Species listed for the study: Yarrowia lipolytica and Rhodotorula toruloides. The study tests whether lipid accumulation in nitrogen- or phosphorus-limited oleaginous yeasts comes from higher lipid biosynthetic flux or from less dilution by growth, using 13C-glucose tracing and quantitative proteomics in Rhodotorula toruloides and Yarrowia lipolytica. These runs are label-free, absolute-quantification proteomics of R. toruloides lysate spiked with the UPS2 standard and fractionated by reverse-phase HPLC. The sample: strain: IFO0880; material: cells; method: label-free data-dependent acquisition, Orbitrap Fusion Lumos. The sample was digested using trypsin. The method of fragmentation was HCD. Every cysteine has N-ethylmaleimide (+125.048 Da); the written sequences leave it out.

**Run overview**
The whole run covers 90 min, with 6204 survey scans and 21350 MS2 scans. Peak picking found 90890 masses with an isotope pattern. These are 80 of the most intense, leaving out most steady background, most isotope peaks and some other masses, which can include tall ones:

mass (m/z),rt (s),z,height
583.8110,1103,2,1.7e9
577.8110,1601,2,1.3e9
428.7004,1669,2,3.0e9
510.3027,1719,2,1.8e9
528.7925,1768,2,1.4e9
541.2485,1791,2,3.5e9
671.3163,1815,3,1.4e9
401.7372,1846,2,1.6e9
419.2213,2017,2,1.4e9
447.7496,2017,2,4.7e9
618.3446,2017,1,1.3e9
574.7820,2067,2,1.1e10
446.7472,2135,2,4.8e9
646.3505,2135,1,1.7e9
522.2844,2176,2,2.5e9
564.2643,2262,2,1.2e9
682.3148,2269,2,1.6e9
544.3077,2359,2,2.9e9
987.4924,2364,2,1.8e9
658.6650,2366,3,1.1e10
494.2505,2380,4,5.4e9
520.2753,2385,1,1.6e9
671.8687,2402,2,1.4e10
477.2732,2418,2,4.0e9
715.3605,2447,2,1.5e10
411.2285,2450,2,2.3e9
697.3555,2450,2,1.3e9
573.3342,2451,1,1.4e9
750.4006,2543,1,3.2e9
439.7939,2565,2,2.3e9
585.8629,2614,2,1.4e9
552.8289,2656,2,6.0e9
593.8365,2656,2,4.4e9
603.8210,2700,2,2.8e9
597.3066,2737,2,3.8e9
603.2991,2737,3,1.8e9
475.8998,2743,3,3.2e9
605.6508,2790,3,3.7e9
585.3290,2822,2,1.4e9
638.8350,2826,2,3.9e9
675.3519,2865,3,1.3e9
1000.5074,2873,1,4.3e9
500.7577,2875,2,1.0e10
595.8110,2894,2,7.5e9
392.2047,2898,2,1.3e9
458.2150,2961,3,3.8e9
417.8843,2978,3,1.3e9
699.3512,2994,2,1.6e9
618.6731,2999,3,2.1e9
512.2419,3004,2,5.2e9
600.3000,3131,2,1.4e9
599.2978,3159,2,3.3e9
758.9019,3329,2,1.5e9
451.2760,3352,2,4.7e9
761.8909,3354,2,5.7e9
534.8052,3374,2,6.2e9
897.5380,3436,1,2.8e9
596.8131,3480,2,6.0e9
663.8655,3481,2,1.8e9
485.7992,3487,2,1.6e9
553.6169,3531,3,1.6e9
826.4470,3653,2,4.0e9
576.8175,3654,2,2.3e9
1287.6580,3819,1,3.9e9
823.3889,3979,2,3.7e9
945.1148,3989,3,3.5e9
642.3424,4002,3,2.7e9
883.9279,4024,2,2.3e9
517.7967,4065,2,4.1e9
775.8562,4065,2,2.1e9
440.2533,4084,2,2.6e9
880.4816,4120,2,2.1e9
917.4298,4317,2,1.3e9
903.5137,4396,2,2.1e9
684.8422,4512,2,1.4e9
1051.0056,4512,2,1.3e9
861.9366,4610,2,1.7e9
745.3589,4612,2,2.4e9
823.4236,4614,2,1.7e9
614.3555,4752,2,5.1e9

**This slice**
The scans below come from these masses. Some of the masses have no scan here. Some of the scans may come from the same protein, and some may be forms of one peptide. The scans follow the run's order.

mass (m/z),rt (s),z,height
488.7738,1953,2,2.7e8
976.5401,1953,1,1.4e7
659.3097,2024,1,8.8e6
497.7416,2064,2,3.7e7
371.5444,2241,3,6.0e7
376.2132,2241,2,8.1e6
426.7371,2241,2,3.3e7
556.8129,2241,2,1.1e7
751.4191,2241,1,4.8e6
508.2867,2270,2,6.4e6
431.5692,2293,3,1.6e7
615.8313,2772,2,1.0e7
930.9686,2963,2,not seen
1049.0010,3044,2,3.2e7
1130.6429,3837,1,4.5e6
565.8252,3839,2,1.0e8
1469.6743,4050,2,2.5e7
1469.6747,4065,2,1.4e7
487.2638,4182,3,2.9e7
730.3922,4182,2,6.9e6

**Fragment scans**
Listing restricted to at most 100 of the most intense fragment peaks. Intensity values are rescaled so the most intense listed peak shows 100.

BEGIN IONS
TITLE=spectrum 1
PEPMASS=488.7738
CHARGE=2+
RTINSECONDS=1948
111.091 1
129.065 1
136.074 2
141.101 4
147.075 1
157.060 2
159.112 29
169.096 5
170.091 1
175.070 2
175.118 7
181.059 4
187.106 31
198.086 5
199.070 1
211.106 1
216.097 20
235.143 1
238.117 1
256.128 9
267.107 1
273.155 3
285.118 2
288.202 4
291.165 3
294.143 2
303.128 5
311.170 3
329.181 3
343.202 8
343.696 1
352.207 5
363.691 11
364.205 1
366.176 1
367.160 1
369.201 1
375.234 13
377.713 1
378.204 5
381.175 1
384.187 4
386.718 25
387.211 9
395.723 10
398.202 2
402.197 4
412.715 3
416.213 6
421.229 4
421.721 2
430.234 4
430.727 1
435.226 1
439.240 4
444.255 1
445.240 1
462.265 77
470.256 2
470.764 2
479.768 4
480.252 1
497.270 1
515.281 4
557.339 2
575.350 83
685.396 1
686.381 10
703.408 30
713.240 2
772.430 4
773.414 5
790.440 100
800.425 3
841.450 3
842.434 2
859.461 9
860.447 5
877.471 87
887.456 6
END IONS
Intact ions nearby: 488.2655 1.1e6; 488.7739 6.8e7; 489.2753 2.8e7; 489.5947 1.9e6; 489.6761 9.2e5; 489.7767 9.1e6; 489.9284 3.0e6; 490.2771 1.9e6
Peak labels:
175.118	y(1)
288.202	y(2)
375.234	y(3)
462.265	y(4)
575.350	y(5)
703.408	y(6)
352.207	y(6)^2+
790.440	y(7)
395.723	y(7)^2+
877.471	y(8)
439.240	y(8)^2+
187.106	b(2)
402.197	b(4)
515.281	b(5)
444.255	y(4)-H2O
445.240	y(4)-NH3
557.339	y(5)-H2O
685.396	y(6)-H2O
686.381	y(6)-NH3
343.202	y(6)-H2O^2+
343.696	y(6)-NH3^2+
772.430	y(7)-H2O
773.414	y(7)-NH3
386.718	y(7)-H2O^2+
387.211	y(7)-NH3^2+
859.461	y(8)-H2O
860.447	y(8)-NH3
430.234	y(8)-H2O^2+
430.727	y(8)-NH3^2+
169.096	b(2)-H2O
256.128	b(3)-H2O
384.187	b(4)-H2O
497.270	b(5)-H2O
159.112	a(2)
479.768	p-H2O^2+
147.075	internal SS-CO
157.060	internal SS-H2O
175.070	internal SS
198.086	internal SQ-H2O
216.097	internal SQ
285.118	internal SSQ-H2O
303.128	internal SSQ
311.170	internal SQL-H2O
329.181	internal SQL
416.213	internal SSQL
Match: VSSQLSSLR 99%

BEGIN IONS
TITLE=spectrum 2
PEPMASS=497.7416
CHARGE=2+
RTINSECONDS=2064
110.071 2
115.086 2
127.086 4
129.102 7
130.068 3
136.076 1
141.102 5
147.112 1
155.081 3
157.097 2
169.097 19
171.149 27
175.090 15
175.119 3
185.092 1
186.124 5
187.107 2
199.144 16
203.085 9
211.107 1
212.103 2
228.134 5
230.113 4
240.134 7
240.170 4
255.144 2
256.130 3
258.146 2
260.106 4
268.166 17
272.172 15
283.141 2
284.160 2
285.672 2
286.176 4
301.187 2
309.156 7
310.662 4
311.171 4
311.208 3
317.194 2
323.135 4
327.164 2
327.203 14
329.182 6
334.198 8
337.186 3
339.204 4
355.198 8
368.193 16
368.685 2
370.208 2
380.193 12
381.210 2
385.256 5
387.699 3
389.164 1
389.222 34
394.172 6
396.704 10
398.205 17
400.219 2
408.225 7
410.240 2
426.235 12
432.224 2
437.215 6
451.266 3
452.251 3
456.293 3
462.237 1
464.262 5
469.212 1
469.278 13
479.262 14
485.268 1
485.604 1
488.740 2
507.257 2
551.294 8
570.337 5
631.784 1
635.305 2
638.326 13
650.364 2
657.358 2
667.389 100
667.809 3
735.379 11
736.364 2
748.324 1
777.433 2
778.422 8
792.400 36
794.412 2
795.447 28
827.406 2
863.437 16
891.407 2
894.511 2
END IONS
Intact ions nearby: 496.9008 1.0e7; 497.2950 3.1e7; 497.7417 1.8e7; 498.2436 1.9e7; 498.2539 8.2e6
Peak labels:
175.119	y(1)
317.194	y(3)
464.262	y(4)
551.294	y(5)
638.326	y(6)
735.379	y(7)
368.193	y(7)^2+
792.400	y(8)
396.704	y(8)^2+
863.437	y(9)
432.224	y(9)^2+
203.085	b(2)
260.106	b(3)
310.662	y(6)-H2O^2+
387.699	y(8)-H2O^2+
175.090	a(2)
488.740	p-H2O^2+
Match: MAGPSSFAAR 99%
Further peaks fit a co-eluting peptide: VVQPNALPR (2+, m/z 497.29): b(2) 199.144, y(2) 272.172, b(3) 327.203, y(3) 385.256, y(4) 456.293, y(5) 570.337, y(6) 667.389, y(7) 795.447, y(8) 894.511

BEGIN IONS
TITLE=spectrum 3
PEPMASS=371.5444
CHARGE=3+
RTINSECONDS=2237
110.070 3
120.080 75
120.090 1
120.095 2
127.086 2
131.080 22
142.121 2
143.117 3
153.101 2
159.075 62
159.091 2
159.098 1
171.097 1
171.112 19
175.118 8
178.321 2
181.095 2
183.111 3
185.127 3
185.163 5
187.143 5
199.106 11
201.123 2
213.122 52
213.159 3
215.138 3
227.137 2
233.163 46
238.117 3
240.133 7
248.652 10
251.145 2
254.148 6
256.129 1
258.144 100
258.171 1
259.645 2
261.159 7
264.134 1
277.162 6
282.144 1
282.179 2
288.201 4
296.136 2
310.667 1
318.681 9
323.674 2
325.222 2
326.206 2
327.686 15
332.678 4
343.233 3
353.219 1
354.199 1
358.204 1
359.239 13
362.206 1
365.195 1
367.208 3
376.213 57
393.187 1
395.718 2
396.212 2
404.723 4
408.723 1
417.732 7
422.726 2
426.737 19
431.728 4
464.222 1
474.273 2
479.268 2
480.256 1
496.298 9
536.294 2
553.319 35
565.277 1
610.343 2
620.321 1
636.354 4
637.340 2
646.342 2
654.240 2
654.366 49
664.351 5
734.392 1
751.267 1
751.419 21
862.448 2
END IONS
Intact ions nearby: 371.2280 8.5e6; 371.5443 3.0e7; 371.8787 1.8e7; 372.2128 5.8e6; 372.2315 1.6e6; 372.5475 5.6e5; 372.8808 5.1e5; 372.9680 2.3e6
Peak labels:
175.118	y(1)
288.201	y(2)
359.239	y(3)
496.298	y(4)
248.652	y(4)^2+
553.319	y(5)
277.162	y(5)^2+
654.366	y(6)
327.686	y(6)^2+
751.419	y(7)
376.213	y(7)^2+
251.145	y(7)^3+
426.737	y(8)^2+
261.159	b(2)
362.206	b(3)
479.268	y(4)-NH3
536.294	y(5)-NH3
636.354	y(6)-H2O
637.340	y(6)-NH3
318.681	y(6)-H2O^2+
734.392	y(7)-NH3
367.208	y(7)-H2O^2+
417.732	y(8)-H2O^2+
474.273	y(9)-H2O^2+
233.163	a(2)
131.080	internal TG-CO
159.075	internal TG
171.112	internal TP-CO
181.095	internal TP-H2O
185.127	internal AL
187.143	internal IT-CO
199.106	internal TP
215.138	internal IT
238.117	internal PTG-H2O
256.129	internal PTG
296.136	internal TGH
393.187	internal PTGH
464.222	internal PTGHA
110.070	imm(H)
120.080	imm(F)
Match: FITPTGHALR 99%

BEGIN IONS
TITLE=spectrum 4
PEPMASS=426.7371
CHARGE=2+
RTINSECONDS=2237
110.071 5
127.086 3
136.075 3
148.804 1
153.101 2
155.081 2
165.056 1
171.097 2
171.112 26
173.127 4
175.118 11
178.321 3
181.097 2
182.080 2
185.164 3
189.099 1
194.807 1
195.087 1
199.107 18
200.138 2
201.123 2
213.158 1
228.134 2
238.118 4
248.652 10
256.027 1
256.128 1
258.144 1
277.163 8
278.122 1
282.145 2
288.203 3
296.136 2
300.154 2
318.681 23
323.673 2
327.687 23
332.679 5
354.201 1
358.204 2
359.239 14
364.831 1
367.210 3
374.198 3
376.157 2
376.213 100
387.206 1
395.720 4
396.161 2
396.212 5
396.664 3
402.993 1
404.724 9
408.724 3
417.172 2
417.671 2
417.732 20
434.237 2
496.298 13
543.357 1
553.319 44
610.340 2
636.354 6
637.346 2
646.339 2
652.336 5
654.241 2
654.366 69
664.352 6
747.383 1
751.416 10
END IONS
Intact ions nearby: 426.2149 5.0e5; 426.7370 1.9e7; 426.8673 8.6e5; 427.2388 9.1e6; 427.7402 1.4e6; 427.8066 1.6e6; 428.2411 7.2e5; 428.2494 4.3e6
Compared with scan 3, this peptide measures about 260.15 Da lighter. The two peak together, so the shorter may have broken off the longer in the ion source. The peaks in common include scan 3's y(4), y(4)^2+, y(5), y(5)^2+, y(6), y(6)^2+, y(7) and y(7)^2+.
Peak labels:
175.118	y(1)
288.203	y(2)
359.239	y(3)
496.298	y(4)
248.652	y(4)^2+
553.319	y(5)
277.163	y(5)^2+
654.366	y(6)
327.687	y(6)^2+
751.416	y(7)
376.213	y(7)^2+
199.107	b(2)
300.154	b(3)
636.354	y(6)-H2O
637.346	y(6)-NH3
318.681	y(6)-H2O^2+
367.210	y(7)-H2O^2+
181.097	b(2)-H2O
282.145	b(3)-H2O
171.112	a(2)
417.732	p-H2O^2+
195.087	internal GH
238.118	internal PTG-H2O
256.128	internal PTG
278.122	internal TGH-H2O
296.136	internal TGH
110.071	imm(H)
Match: TPTGHALR 99%

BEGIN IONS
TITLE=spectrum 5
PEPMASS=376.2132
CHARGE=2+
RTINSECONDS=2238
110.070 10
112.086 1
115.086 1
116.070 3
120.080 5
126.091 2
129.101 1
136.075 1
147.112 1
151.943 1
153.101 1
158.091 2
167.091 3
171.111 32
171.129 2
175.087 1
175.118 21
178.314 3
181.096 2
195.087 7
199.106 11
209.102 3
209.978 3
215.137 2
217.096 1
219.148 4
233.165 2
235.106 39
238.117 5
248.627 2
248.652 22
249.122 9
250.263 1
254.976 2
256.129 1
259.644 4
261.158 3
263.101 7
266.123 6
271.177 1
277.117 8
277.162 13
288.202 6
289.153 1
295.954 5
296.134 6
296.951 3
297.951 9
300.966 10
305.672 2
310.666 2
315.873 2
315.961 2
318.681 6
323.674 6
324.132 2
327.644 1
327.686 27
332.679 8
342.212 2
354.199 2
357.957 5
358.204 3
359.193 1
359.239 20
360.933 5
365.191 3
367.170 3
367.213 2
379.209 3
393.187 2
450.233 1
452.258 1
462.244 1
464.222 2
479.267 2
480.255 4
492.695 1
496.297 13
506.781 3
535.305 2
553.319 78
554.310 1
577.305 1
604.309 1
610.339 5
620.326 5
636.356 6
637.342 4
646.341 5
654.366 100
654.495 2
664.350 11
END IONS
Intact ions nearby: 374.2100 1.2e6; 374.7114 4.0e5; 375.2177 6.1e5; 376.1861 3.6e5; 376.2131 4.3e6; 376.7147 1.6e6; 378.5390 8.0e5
Relative to scan 4, this peptide measures about 101.05 Da lighter. The two peak together, so the shorter may have broken off the longer in the ion source. Recurring here: that scan's y(2), y(3), y(4), y(4)^2+, y(5), y(5)^2+, y(6) and y(6)^2+. Moved by the same mass: scan 4's b(3) to 199.106 (b(2) here).
Peak labels:
175.118	y(1)
288.202	y(2)
359.239	y(3)
496.297	y(4)
248.652	y(4)^2+
553.319	y(5)
277.162	y(5)^2+
654.366	y(6)
327.686	y(6)^2+
199.106	b(2)
256.129	b(3)
393.187	b(4)
464.222	b(5)
577.305	b(6)
289.153	b(6)^2+
158.091	y(1)-NH3
271.177	y(2)-NH3
342.212	y(3)-NH3
479.267	y(4)-NH3
636.356	y(6)-H2O
637.342	y(6)-NH3
318.681	y(6)-H2O^2+
181.096	b(2)-H2O
238.117	b(3)-H2O
171.111	a(2)
365.191	a(4)
167.091	internal GH-CO
195.087	internal GH
209.102	internal HA
266.123	internal GHA
296.134	internal TGH
367.170	internal TGHA
379.209	internal GHAL
110.070	imm(H)
112.086	imm(R-NH3)
Match: PTGHALR 99%

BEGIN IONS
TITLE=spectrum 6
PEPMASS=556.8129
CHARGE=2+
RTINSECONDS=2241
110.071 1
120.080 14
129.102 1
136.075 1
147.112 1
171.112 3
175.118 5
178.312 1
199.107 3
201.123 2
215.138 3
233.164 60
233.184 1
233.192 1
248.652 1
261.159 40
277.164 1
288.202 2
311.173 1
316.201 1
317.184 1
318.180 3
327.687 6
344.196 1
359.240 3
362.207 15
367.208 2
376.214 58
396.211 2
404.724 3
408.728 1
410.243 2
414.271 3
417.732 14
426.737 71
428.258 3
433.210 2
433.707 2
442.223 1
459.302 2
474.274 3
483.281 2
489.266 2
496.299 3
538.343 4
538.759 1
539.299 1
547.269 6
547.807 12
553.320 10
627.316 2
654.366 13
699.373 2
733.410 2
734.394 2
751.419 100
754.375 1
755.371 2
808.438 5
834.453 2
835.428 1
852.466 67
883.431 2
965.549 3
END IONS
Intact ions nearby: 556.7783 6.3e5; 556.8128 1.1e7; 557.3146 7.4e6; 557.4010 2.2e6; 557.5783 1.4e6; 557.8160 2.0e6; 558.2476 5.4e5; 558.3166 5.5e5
The same neutral mass as scan 3, in a different charge state and at about the same time. The peaks in common include that scan's y(4), y(5), y(5)^2+, y(6), y(6)^2+, y(7), y(7)^2+ and y(8)^2+.
Peak labels:
175.118	y(1)
288.202	y(2)
359.240	y(3)
496.299	y(4)
553.320	y(5)
277.164	y(5)^2+
654.366	y(6)
327.687	y(6)^2+
751.419	y(7)
376.214	y(7)^2+
852.466	y(8)
426.737	y(8)^2+
965.549	y(9)
483.281	y(9)^2+
261.159	b(2)
362.207	b(3)
733.410	y(7)-H2O
734.394	y(7)-NH3
367.208	y(7)-H2O^2+
834.453	y(8)-H2O
417.732	y(8)-H2O^2+
474.274	y(9)-H2O^2+
344.196	b(3)-H2O
233.164	a(2)
547.807	p-H2O^2+
171.112	internal TP-CO
199.107	internal TP
215.138	internal IT
110.071	imm(H)
120.080	imm(F)
Match: FITPTGHALR 99%

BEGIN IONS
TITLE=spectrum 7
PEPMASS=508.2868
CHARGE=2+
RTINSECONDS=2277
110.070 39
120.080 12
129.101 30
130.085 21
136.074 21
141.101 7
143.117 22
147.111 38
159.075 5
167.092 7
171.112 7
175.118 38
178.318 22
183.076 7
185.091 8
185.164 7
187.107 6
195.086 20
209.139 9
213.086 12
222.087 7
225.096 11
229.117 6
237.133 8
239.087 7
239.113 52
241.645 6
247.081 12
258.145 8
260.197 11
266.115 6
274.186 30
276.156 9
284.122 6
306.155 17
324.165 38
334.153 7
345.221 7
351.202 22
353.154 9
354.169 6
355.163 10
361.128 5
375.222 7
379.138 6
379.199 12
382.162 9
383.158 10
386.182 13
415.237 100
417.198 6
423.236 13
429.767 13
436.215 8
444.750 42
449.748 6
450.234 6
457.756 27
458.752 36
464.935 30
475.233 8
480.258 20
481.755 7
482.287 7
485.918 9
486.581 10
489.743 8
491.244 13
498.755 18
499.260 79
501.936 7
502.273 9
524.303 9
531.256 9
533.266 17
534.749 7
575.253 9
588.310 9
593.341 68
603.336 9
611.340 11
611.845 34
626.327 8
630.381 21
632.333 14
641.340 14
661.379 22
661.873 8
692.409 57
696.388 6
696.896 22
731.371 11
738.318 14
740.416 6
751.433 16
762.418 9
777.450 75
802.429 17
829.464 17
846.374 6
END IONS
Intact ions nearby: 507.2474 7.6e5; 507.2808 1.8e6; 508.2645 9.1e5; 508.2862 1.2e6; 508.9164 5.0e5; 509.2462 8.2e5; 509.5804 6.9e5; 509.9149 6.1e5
Peak labels:
175.118	y(1)
480.258	y(4)
593.341	y(5)
692.409	y(6)
829.464	y(7)
415.237	y(7)^2+
458.752	y(8)^2+
187.107	b(2)
324.165	b(3)
423.236	b(4)
449.748	y(8)-H2O^2+
450.234	y(8)-NH3^2+
306.155	b(3)-H2O
110.070	imm(H)
120.080	imm(F)
Match: VSHVLTFGR 90%

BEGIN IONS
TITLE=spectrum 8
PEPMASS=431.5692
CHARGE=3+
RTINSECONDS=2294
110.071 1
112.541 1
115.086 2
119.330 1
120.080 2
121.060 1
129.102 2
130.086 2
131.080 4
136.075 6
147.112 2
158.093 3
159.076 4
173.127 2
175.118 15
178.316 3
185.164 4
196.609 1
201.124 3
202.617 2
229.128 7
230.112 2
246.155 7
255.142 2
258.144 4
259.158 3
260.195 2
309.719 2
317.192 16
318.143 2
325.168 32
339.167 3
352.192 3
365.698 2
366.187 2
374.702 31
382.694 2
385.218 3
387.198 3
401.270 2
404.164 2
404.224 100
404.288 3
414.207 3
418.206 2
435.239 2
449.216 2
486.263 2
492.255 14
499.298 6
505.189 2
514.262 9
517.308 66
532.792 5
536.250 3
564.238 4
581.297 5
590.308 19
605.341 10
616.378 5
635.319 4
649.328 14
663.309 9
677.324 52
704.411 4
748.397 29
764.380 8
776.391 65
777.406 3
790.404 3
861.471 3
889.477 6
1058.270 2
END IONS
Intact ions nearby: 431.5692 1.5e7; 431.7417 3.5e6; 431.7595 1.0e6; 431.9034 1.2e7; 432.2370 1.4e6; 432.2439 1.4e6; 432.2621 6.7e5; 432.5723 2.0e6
Peak labels:
175.118	y(1)
246.155	y(2)
317.192	y(3)
404.224	y(4)
202.617	y(4)^2+
517.308	y(5)
259.158	y(5)^2+
616.378	y(6)
532.792	y(9)^2+
590.308	y(10)^2+
385.218	b(3)
514.262	b(4)
677.324	b(5)
339.167	b(5)^2+
776.391	b(6)
889.477	b(7)
158.093	y(1)-NH3
229.128	y(2)-NH3
387.198	y(4)-NH3
499.298	y(5)-H2O
201.124	a(2)
486.263	a(4)
649.328	a(5)
748.397	a(6)
131.080	internal SA-CO
159.076	internal SA
230.112	internal SAA
449.216	internal REY
564.238	internal DREY
136.075	imm(Y)
Match: IDREYVLSAAR 99%

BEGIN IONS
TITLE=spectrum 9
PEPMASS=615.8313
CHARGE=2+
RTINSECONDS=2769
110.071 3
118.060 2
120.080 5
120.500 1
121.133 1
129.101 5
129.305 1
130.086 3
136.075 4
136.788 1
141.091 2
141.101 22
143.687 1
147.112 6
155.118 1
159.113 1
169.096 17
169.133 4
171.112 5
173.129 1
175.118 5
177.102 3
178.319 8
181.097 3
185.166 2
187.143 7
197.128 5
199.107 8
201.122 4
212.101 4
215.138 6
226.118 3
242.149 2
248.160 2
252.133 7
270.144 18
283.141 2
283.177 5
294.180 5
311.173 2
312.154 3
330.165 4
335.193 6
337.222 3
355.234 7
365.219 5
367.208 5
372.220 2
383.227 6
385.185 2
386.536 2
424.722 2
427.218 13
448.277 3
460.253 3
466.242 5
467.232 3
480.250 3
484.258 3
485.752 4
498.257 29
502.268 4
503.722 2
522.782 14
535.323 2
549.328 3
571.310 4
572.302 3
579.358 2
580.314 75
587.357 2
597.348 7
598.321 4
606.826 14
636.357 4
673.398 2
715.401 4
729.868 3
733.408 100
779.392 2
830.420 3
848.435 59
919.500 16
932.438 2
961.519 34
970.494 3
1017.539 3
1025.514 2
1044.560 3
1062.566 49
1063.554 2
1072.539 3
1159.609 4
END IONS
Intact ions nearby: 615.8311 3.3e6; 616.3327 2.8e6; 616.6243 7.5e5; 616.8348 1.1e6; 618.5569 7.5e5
Peak labels:
147.112	y(1)
248.160	y(2)
335.193	y(3)
448.277	y(4)
549.328	y(5)
636.357	y(6)
733.408	y(7)
367.208	y(7)^2+
848.435	y(8)
424.722	y(8)^2+
961.519	y(9)
1062.566	y(10)
1159.609	y(11)
580.314	y(11)^2+
169.096	b(2)
270.144	b(3)
383.227	b(4)
498.257	b(5)
129.101	y(1)-H2O
130.086	y(1)-NH3
715.401	y(7)-H2O
830.420	y(8)-H2O
1044.560	y(10)-H2O
522.782	y(10)-H2O^2+
571.310	y(11)-H2O^2+
252.133	b(3)-H2O
365.219	b(4)-H2O
480.250	b(5)-H2O
141.101	a(2)
242.149	a(3)
355.234	a(4)
606.826	p-H2O^2+
171.112	internal PT-CO
173.129	internal LS-CO
181.097	internal PT-H2O
187.143	internal TL-CO
197.128	internal TL-H2O
199.107	internal PT
201.122	internal LS
215.138	internal TL
312.154	internal TLD-H2O
330.165	internal TLD
427.218	internal PTLD
Match: APTLDPSTLSTK 99%

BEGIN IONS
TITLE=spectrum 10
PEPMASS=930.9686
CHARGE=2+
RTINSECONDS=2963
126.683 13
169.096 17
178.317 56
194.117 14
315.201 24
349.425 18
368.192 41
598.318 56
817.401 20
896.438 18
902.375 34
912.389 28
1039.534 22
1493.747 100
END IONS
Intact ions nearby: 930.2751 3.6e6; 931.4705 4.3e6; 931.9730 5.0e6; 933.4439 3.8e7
Peak labels:
315.201	y(3)
598.318	y(6)
1039.534	y(11)
1493.747	y(15)
169.096	b(2)
368.192	b(4)
Match: PAAQPEVEADLAAPDAPAK 90%

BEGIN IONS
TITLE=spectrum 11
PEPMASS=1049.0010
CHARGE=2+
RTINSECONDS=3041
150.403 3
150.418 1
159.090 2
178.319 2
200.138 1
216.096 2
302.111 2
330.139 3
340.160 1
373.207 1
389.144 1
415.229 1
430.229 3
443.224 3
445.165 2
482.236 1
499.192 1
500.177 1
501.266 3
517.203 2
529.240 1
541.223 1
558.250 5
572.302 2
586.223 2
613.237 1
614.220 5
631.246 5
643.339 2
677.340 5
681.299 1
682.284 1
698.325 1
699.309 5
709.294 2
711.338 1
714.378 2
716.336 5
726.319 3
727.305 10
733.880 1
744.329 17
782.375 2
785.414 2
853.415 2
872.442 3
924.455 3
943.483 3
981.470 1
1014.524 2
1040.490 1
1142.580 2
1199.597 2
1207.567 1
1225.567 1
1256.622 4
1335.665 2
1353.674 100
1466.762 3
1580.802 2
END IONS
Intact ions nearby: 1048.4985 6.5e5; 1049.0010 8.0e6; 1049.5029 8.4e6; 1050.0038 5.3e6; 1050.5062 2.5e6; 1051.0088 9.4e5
Peak labels:
373.207	y(3)
430.229	y(4)
501.266	y(5)
572.302	y(6)
643.339	y(7)
714.378	y(8)
785.414	y(9)
872.442	y(10)
943.483	y(11)
1014.524	y(12)
1142.580	y(14)
1199.597	y(15)
1256.622	y(16)
1353.674	y(17)
677.340	y(17)^2+
1466.762	y(18)
733.880	y(18)^2+
1580.802	y(19)
302.111	b(2)
389.144	b(3)
517.203	b(4)
631.246	b(5)
744.329	b(6)
1225.567	b(13)
1335.665	y(17)-H2O
499.192	b(4)-H2O
500.177	b(4)-NH3
613.237	b(5)-H2O
614.220	b(5)-NH3
726.319	b(6)-H2O
727.305	b(6)-NH3
716.336	a(6)
1040.490	p-NH3^2+
216.096	internal SQ
330.139	internal SQN
340.160	internal PGGGA
443.224	internal SQNI
445.165	internal DSQN
159.090	imm(W)
Match: WDSQNIPGGGAAASAAAAAGPEK 99%

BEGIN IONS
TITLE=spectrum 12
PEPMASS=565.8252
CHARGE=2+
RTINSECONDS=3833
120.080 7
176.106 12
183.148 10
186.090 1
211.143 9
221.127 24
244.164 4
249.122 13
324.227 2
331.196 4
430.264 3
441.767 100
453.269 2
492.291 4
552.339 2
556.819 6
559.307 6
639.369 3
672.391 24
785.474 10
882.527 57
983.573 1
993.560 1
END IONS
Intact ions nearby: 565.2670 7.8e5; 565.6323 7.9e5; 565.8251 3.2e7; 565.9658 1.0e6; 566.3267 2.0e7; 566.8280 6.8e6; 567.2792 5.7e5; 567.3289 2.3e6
Peak labels:
244.164	y(2)
331.196	y(3)
430.264	y(4)
559.307	y(5)
672.391	y(6)
785.474	y(7)
882.527	y(8)
441.767	y(8)^2+
983.573	y(9)
492.291	y(9)^2+
249.122	b(2)
221.127	a(2)
556.819	p-H2O^2+
183.148	internal PL-CO
211.143	internal PL
324.227	internal PLL
453.269	internal PLLE
552.339	internal PLLEV
639.369	internal PLLEVS
120.080	imm(F)
Match: FTPLLEVSPK 99%

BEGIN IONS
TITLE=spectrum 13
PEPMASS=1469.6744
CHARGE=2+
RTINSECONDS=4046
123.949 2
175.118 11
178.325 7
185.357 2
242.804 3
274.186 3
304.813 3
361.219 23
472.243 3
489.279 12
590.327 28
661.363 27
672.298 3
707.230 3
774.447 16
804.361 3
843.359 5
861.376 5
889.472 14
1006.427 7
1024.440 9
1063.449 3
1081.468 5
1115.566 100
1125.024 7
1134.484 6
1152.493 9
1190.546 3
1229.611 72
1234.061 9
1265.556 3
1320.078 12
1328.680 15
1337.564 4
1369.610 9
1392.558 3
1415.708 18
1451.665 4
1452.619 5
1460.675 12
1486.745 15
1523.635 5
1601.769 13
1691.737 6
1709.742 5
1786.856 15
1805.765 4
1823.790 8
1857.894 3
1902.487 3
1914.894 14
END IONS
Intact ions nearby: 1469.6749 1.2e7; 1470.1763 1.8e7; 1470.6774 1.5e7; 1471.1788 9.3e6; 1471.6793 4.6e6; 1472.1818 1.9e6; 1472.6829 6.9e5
Peak labels:
175.118	y(1)
274.186	y(2)
361.219	y(3)
489.279	y(4)
590.327	y(5)
661.363	y(6)
774.447	y(7)
889.472	y(8)
1115.566	y(10)
1229.611	y(11)
1328.680	y(12)
1415.708	y(13)
1486.745	y(14)
1601.769	y(15)
1786.856	y(17)
1857.894	y(18)
1914.894	y(19)
1125.024	y(23)^2+
1190.546	y(24)^2+
1234.061	y(25)^2+
1320.078	y(27)^2+
1369.610	y(28)^2+
472.243	b(5)
804.361	b(9)
861.376	b(10)
1024.440	b(11)
1081.468	b(12)
1152.493	b(13)
1337.564	b(15)
1452.619	b(16)
1523.635	b(17)
1709.742	b(19)
1823.790	b(20)
672.298	b(7)-H2O
843.359	b(10)-H2O
1006.427	b(11)-H2O
1063.449	b(12)-H2O
1134.484	b(13)-H2O
1691.737	b(19)-H2O
1805.765	b(20)-H2O
1460.675	p-H2O^2+
Match: SLVGDSMGGGYGAGQDASVNPEDLATQSVR 99%

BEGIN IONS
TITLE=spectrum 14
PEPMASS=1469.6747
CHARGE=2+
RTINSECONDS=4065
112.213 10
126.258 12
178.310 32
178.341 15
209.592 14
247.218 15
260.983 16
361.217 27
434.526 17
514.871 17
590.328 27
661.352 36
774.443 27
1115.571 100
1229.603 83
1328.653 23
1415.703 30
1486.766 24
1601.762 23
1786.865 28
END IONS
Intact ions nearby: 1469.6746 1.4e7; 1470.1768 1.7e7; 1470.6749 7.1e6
The same precursor as scan 13 and at about the same time. The peaks in common include that scan's y(7), y(10), y(11), y(12), y(13), y(14), y(15) and y(17).
Peak labels:
361.217	y(3)
590.328	y(5)
661.352	y(6)
774.443	y(7)
1115.571	y(10)
1229.603	y(11)
1328.653	y(12)
1415.703	y(13)
1486.766	y(14)
1601.762	y(15)
1786.865	y(17)
Match: SLVGDSMGGGYGAGQDASVNPEDLATQSVR 90%

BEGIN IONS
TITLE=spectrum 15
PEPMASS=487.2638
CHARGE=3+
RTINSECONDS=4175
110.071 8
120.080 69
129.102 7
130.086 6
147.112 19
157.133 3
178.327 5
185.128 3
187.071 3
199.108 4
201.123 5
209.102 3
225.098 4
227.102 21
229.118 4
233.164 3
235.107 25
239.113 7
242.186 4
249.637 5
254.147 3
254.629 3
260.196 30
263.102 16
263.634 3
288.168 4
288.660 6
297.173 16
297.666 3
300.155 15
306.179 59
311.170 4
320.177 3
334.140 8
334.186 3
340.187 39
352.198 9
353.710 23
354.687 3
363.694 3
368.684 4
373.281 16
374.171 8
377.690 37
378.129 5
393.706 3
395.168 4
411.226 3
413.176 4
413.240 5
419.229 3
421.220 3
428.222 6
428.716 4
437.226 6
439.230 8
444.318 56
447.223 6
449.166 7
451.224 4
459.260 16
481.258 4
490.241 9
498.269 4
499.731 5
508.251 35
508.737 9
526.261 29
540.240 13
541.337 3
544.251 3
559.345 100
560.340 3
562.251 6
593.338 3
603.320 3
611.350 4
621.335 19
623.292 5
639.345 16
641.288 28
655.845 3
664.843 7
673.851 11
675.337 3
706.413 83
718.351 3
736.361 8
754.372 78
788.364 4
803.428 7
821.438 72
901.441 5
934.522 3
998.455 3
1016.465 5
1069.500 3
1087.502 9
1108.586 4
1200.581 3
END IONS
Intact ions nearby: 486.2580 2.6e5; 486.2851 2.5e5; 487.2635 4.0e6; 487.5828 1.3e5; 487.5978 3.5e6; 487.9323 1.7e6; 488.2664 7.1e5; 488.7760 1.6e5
Peak labels:
147.112	y(1)
260.196	y(2)
373.281	y(3)
444.318	y(4)
559.345	y(5)
706.413	y(6)
353.710	y(6)^2+
821.438	y(7)
411.226	y(7)^2+
934.522	y(8)
1108.586	y(10)
673.851	y(12)^2+
352.198	b(3)
439.230	b(4)
526.261	b(5)
263.634	b(5)^2+
639.345	b(6)
320.177	b(6)^2+
754.372	b(7)
377.690	b(7)^2+
901.441	b(8)
451.224	b(8)^2+
1016.465	b(9)
508.737	b(9)^2+
1087.502	b(10)
544.251	b(10)^2+
1200.581	b(11)
129.102	y(1)-H2O
130.086	y(1)-NH3
242.186	y(2)-H2O
541.337	y(5)-H2O
803.428	y(7)-H2O
664.843	y(12)-H2O^2+
334.186	b(3)-H2O
421.220	b(4)-H2O
508.251	b(5)-H2O
254.629	b(5)-H2O^2+
621.335	b(6)-H2O
311.170	b(6)-H2O^2+
736.361	b(7)-H2O
368.684	b(7)-H2O^2+
998.455	b(9)-H2O
499.731	b(9)-H2O^2+
1069.500	b(10)-H2O
498.269	a(5)
611.350	a(6)
481.258	p-H2O^3+
157.133	internal AL-CO
185.128	internal AL
187.071	internal DA
201.123	internal SL
225.098	internal HS
229.118	internal LD
235.107	internal DF-CO
239.113	internal TH
263.102	internal DF
300.155	internal DAL
334.140	internal FDA
378.129	internal DFD
413.176	internal THSS
413.240	internal DALL
447.223	internal FDAL
449.166	internal DFDA
110.071	imm(H)
120.080	imm(F)
Match: LTHSSLDFDALLK 99%

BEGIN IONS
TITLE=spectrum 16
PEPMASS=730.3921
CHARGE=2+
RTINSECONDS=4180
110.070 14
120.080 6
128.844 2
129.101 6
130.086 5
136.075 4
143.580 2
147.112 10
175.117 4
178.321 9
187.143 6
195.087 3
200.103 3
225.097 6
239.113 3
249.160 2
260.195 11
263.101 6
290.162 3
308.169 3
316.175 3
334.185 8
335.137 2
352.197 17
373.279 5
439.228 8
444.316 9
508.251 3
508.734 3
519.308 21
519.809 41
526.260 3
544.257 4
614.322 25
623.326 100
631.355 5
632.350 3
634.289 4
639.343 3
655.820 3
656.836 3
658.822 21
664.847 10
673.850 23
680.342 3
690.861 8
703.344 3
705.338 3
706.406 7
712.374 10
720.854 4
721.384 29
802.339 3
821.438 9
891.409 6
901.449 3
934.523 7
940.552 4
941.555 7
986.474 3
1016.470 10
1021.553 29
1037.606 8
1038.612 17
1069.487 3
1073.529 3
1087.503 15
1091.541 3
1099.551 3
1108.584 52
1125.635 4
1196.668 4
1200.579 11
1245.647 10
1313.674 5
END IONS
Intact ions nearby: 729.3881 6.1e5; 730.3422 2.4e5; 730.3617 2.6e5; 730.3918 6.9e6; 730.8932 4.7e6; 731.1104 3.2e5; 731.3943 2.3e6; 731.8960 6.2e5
Same neutral mass as scan 15, at another charge and at about the same time. Shared peaks include that scan's y(2), y(3), y(4), y(6), y(7), y(8), y(10) and y(12)^2+.
Peak labels:
147.112	y(1)
260.195	y(2)
373.279	y(3)
444.316	y(4)
706.406	y(6)
821.438	y(7)
934.523	y(8)
1021.553	y(9)
1108.584	y(10)
1245.647	y(11)
623.326	y(11)^2+
673.850	y(12)^2+
352.197	b(3)
439.228	b(4)
526.260	b(5)
639.343	b(6)
901.449	b(8)
1016.470	b(9)
508.734	b(9)^2+
1087.503	b(10)
544.257	b(10)^2+
1200.579	b(11)
1313.674	b(12)
129.101	y(1)-H2O
130.086	y(1)-NH3
614.322	y(11)-H2O^2+
664.847	y(12)-H2O^2+
334.185	b(3)-H2O
508.251	b(5)-H2O
1069.487	b(10)-H2O
187.143	a(2)
721.384	p-H2O^2+
225.097	internal HS
239.113	internal TH
263.101	internal DF
110.070	imm(H)
120.080	imm(F)
Match: LTHSSLDFDALLK 99%

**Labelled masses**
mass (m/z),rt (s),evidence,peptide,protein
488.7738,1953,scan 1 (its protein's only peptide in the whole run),VSSQLSSLR,RHTO0S26e00892g1_1 (A0A061BHF4) (rests on one peptide)
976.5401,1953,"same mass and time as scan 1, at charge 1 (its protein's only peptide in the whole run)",VSSQLSSLR,RHTO0S26e00892g1_1 (A0A061BHF4) (rests on one peptide)
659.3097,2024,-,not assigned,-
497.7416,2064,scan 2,MAGPSSFAAR,GTP binding protein (A0A2T0A8A3)
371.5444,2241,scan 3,FITPTGHALR,GTP binding protein (A0A2T0A8A3)
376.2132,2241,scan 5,PTGHALR,GTP binding protein (A0A2T0A8A3)
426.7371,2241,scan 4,TPTGHALR,GTP binding protein (A0A2T0A8A3)
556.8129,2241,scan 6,FITPTGHALR,GTP binding protein (A0A2T0A8A3)
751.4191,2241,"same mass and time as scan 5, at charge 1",PTGHALR,GTP binding protein (A0A2T0A8A3)
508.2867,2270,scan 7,VSHVLTFGR,NAD(P)-binding domain-containing protein (A0A0K3CF23)
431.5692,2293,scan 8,IDREYVLSAAR,NAD(P)-binding domain-containing protein (A0A0K3CF23)
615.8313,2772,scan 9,APTLDPSTLSTK,NAD(P)-binding domain-containing protein (A0A0K3CF23)
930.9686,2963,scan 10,PAAQPEVEADLAAPDAPAK,BY PROTMAP: gi|472584191|gb|EMS21797.1| RNA-binding protein [Rhodosporidium toruloides NP11] (A0A0K3CL48)
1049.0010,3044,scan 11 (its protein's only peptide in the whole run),WDSQNIPGGGAAASAAAAAGPEK,Tudor domain-containing protein (A0A2T0AHX7) (rests on one peptide)
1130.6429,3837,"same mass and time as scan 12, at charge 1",FTPLLEVSPK,BY PROTMAP: gi|472584191|gb|EMS21797.1| RNA-binding protein [Rhodosporidium toruloides NP11] (A0A0K3CL48)
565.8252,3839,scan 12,FTPLLEVSPK,BY PROTMAP: gi|472584191|gb|EMS21797.1| RNA-binding protein [Rhodosporidium toruloides NP11] (A0A0K3CL48)
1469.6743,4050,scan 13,SLVGDSMGGGYGAGQDASVNPEDLATQSVR,GTP binding protein (A0A2T0A8A3)
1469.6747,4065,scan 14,SLVGDSMGGGYGAGQDASVNPEDLATQSVR,GTP binding protein (A0A2T0A8A3)
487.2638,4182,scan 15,LTHSSLDFDALLK,NAD(P)-binding domain-containing protein (A0A0K3CF23)
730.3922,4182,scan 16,LTHSSLDFDALLK,NAD(P)-binding domain-containing protein (A0A0K3CF23)

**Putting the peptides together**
- Scans 2, 3, 4, 5, 6, 13 and 14: 5 peptides of GTP binding protein (AAT19DRAFT_14601, A0A2T0A8A3). These scans cover residues 1-10, 134-143 and 290-319 of its 407 residues.
- Scans 7, 8, 9, 15 and 16: 4 peptides of NAD(P)-binding domain-containing protein (FGENESH: predicted gene_3.93, A0A0K3CF23). These scans cover residues 30-38, 40-64 and 104-114 of its 251 residues.
- Scans 10 and 12: 2 peptides of BY PROTMAP: gi|472584191|gb|EMS21797.1| RNA-binding protein [Rhodosporidium toruloides NP11] (FGENESH: predicted gene_10.115, A0A0K3CL48). These scans cover residues 765-774 and 842-860 of its 939 residues.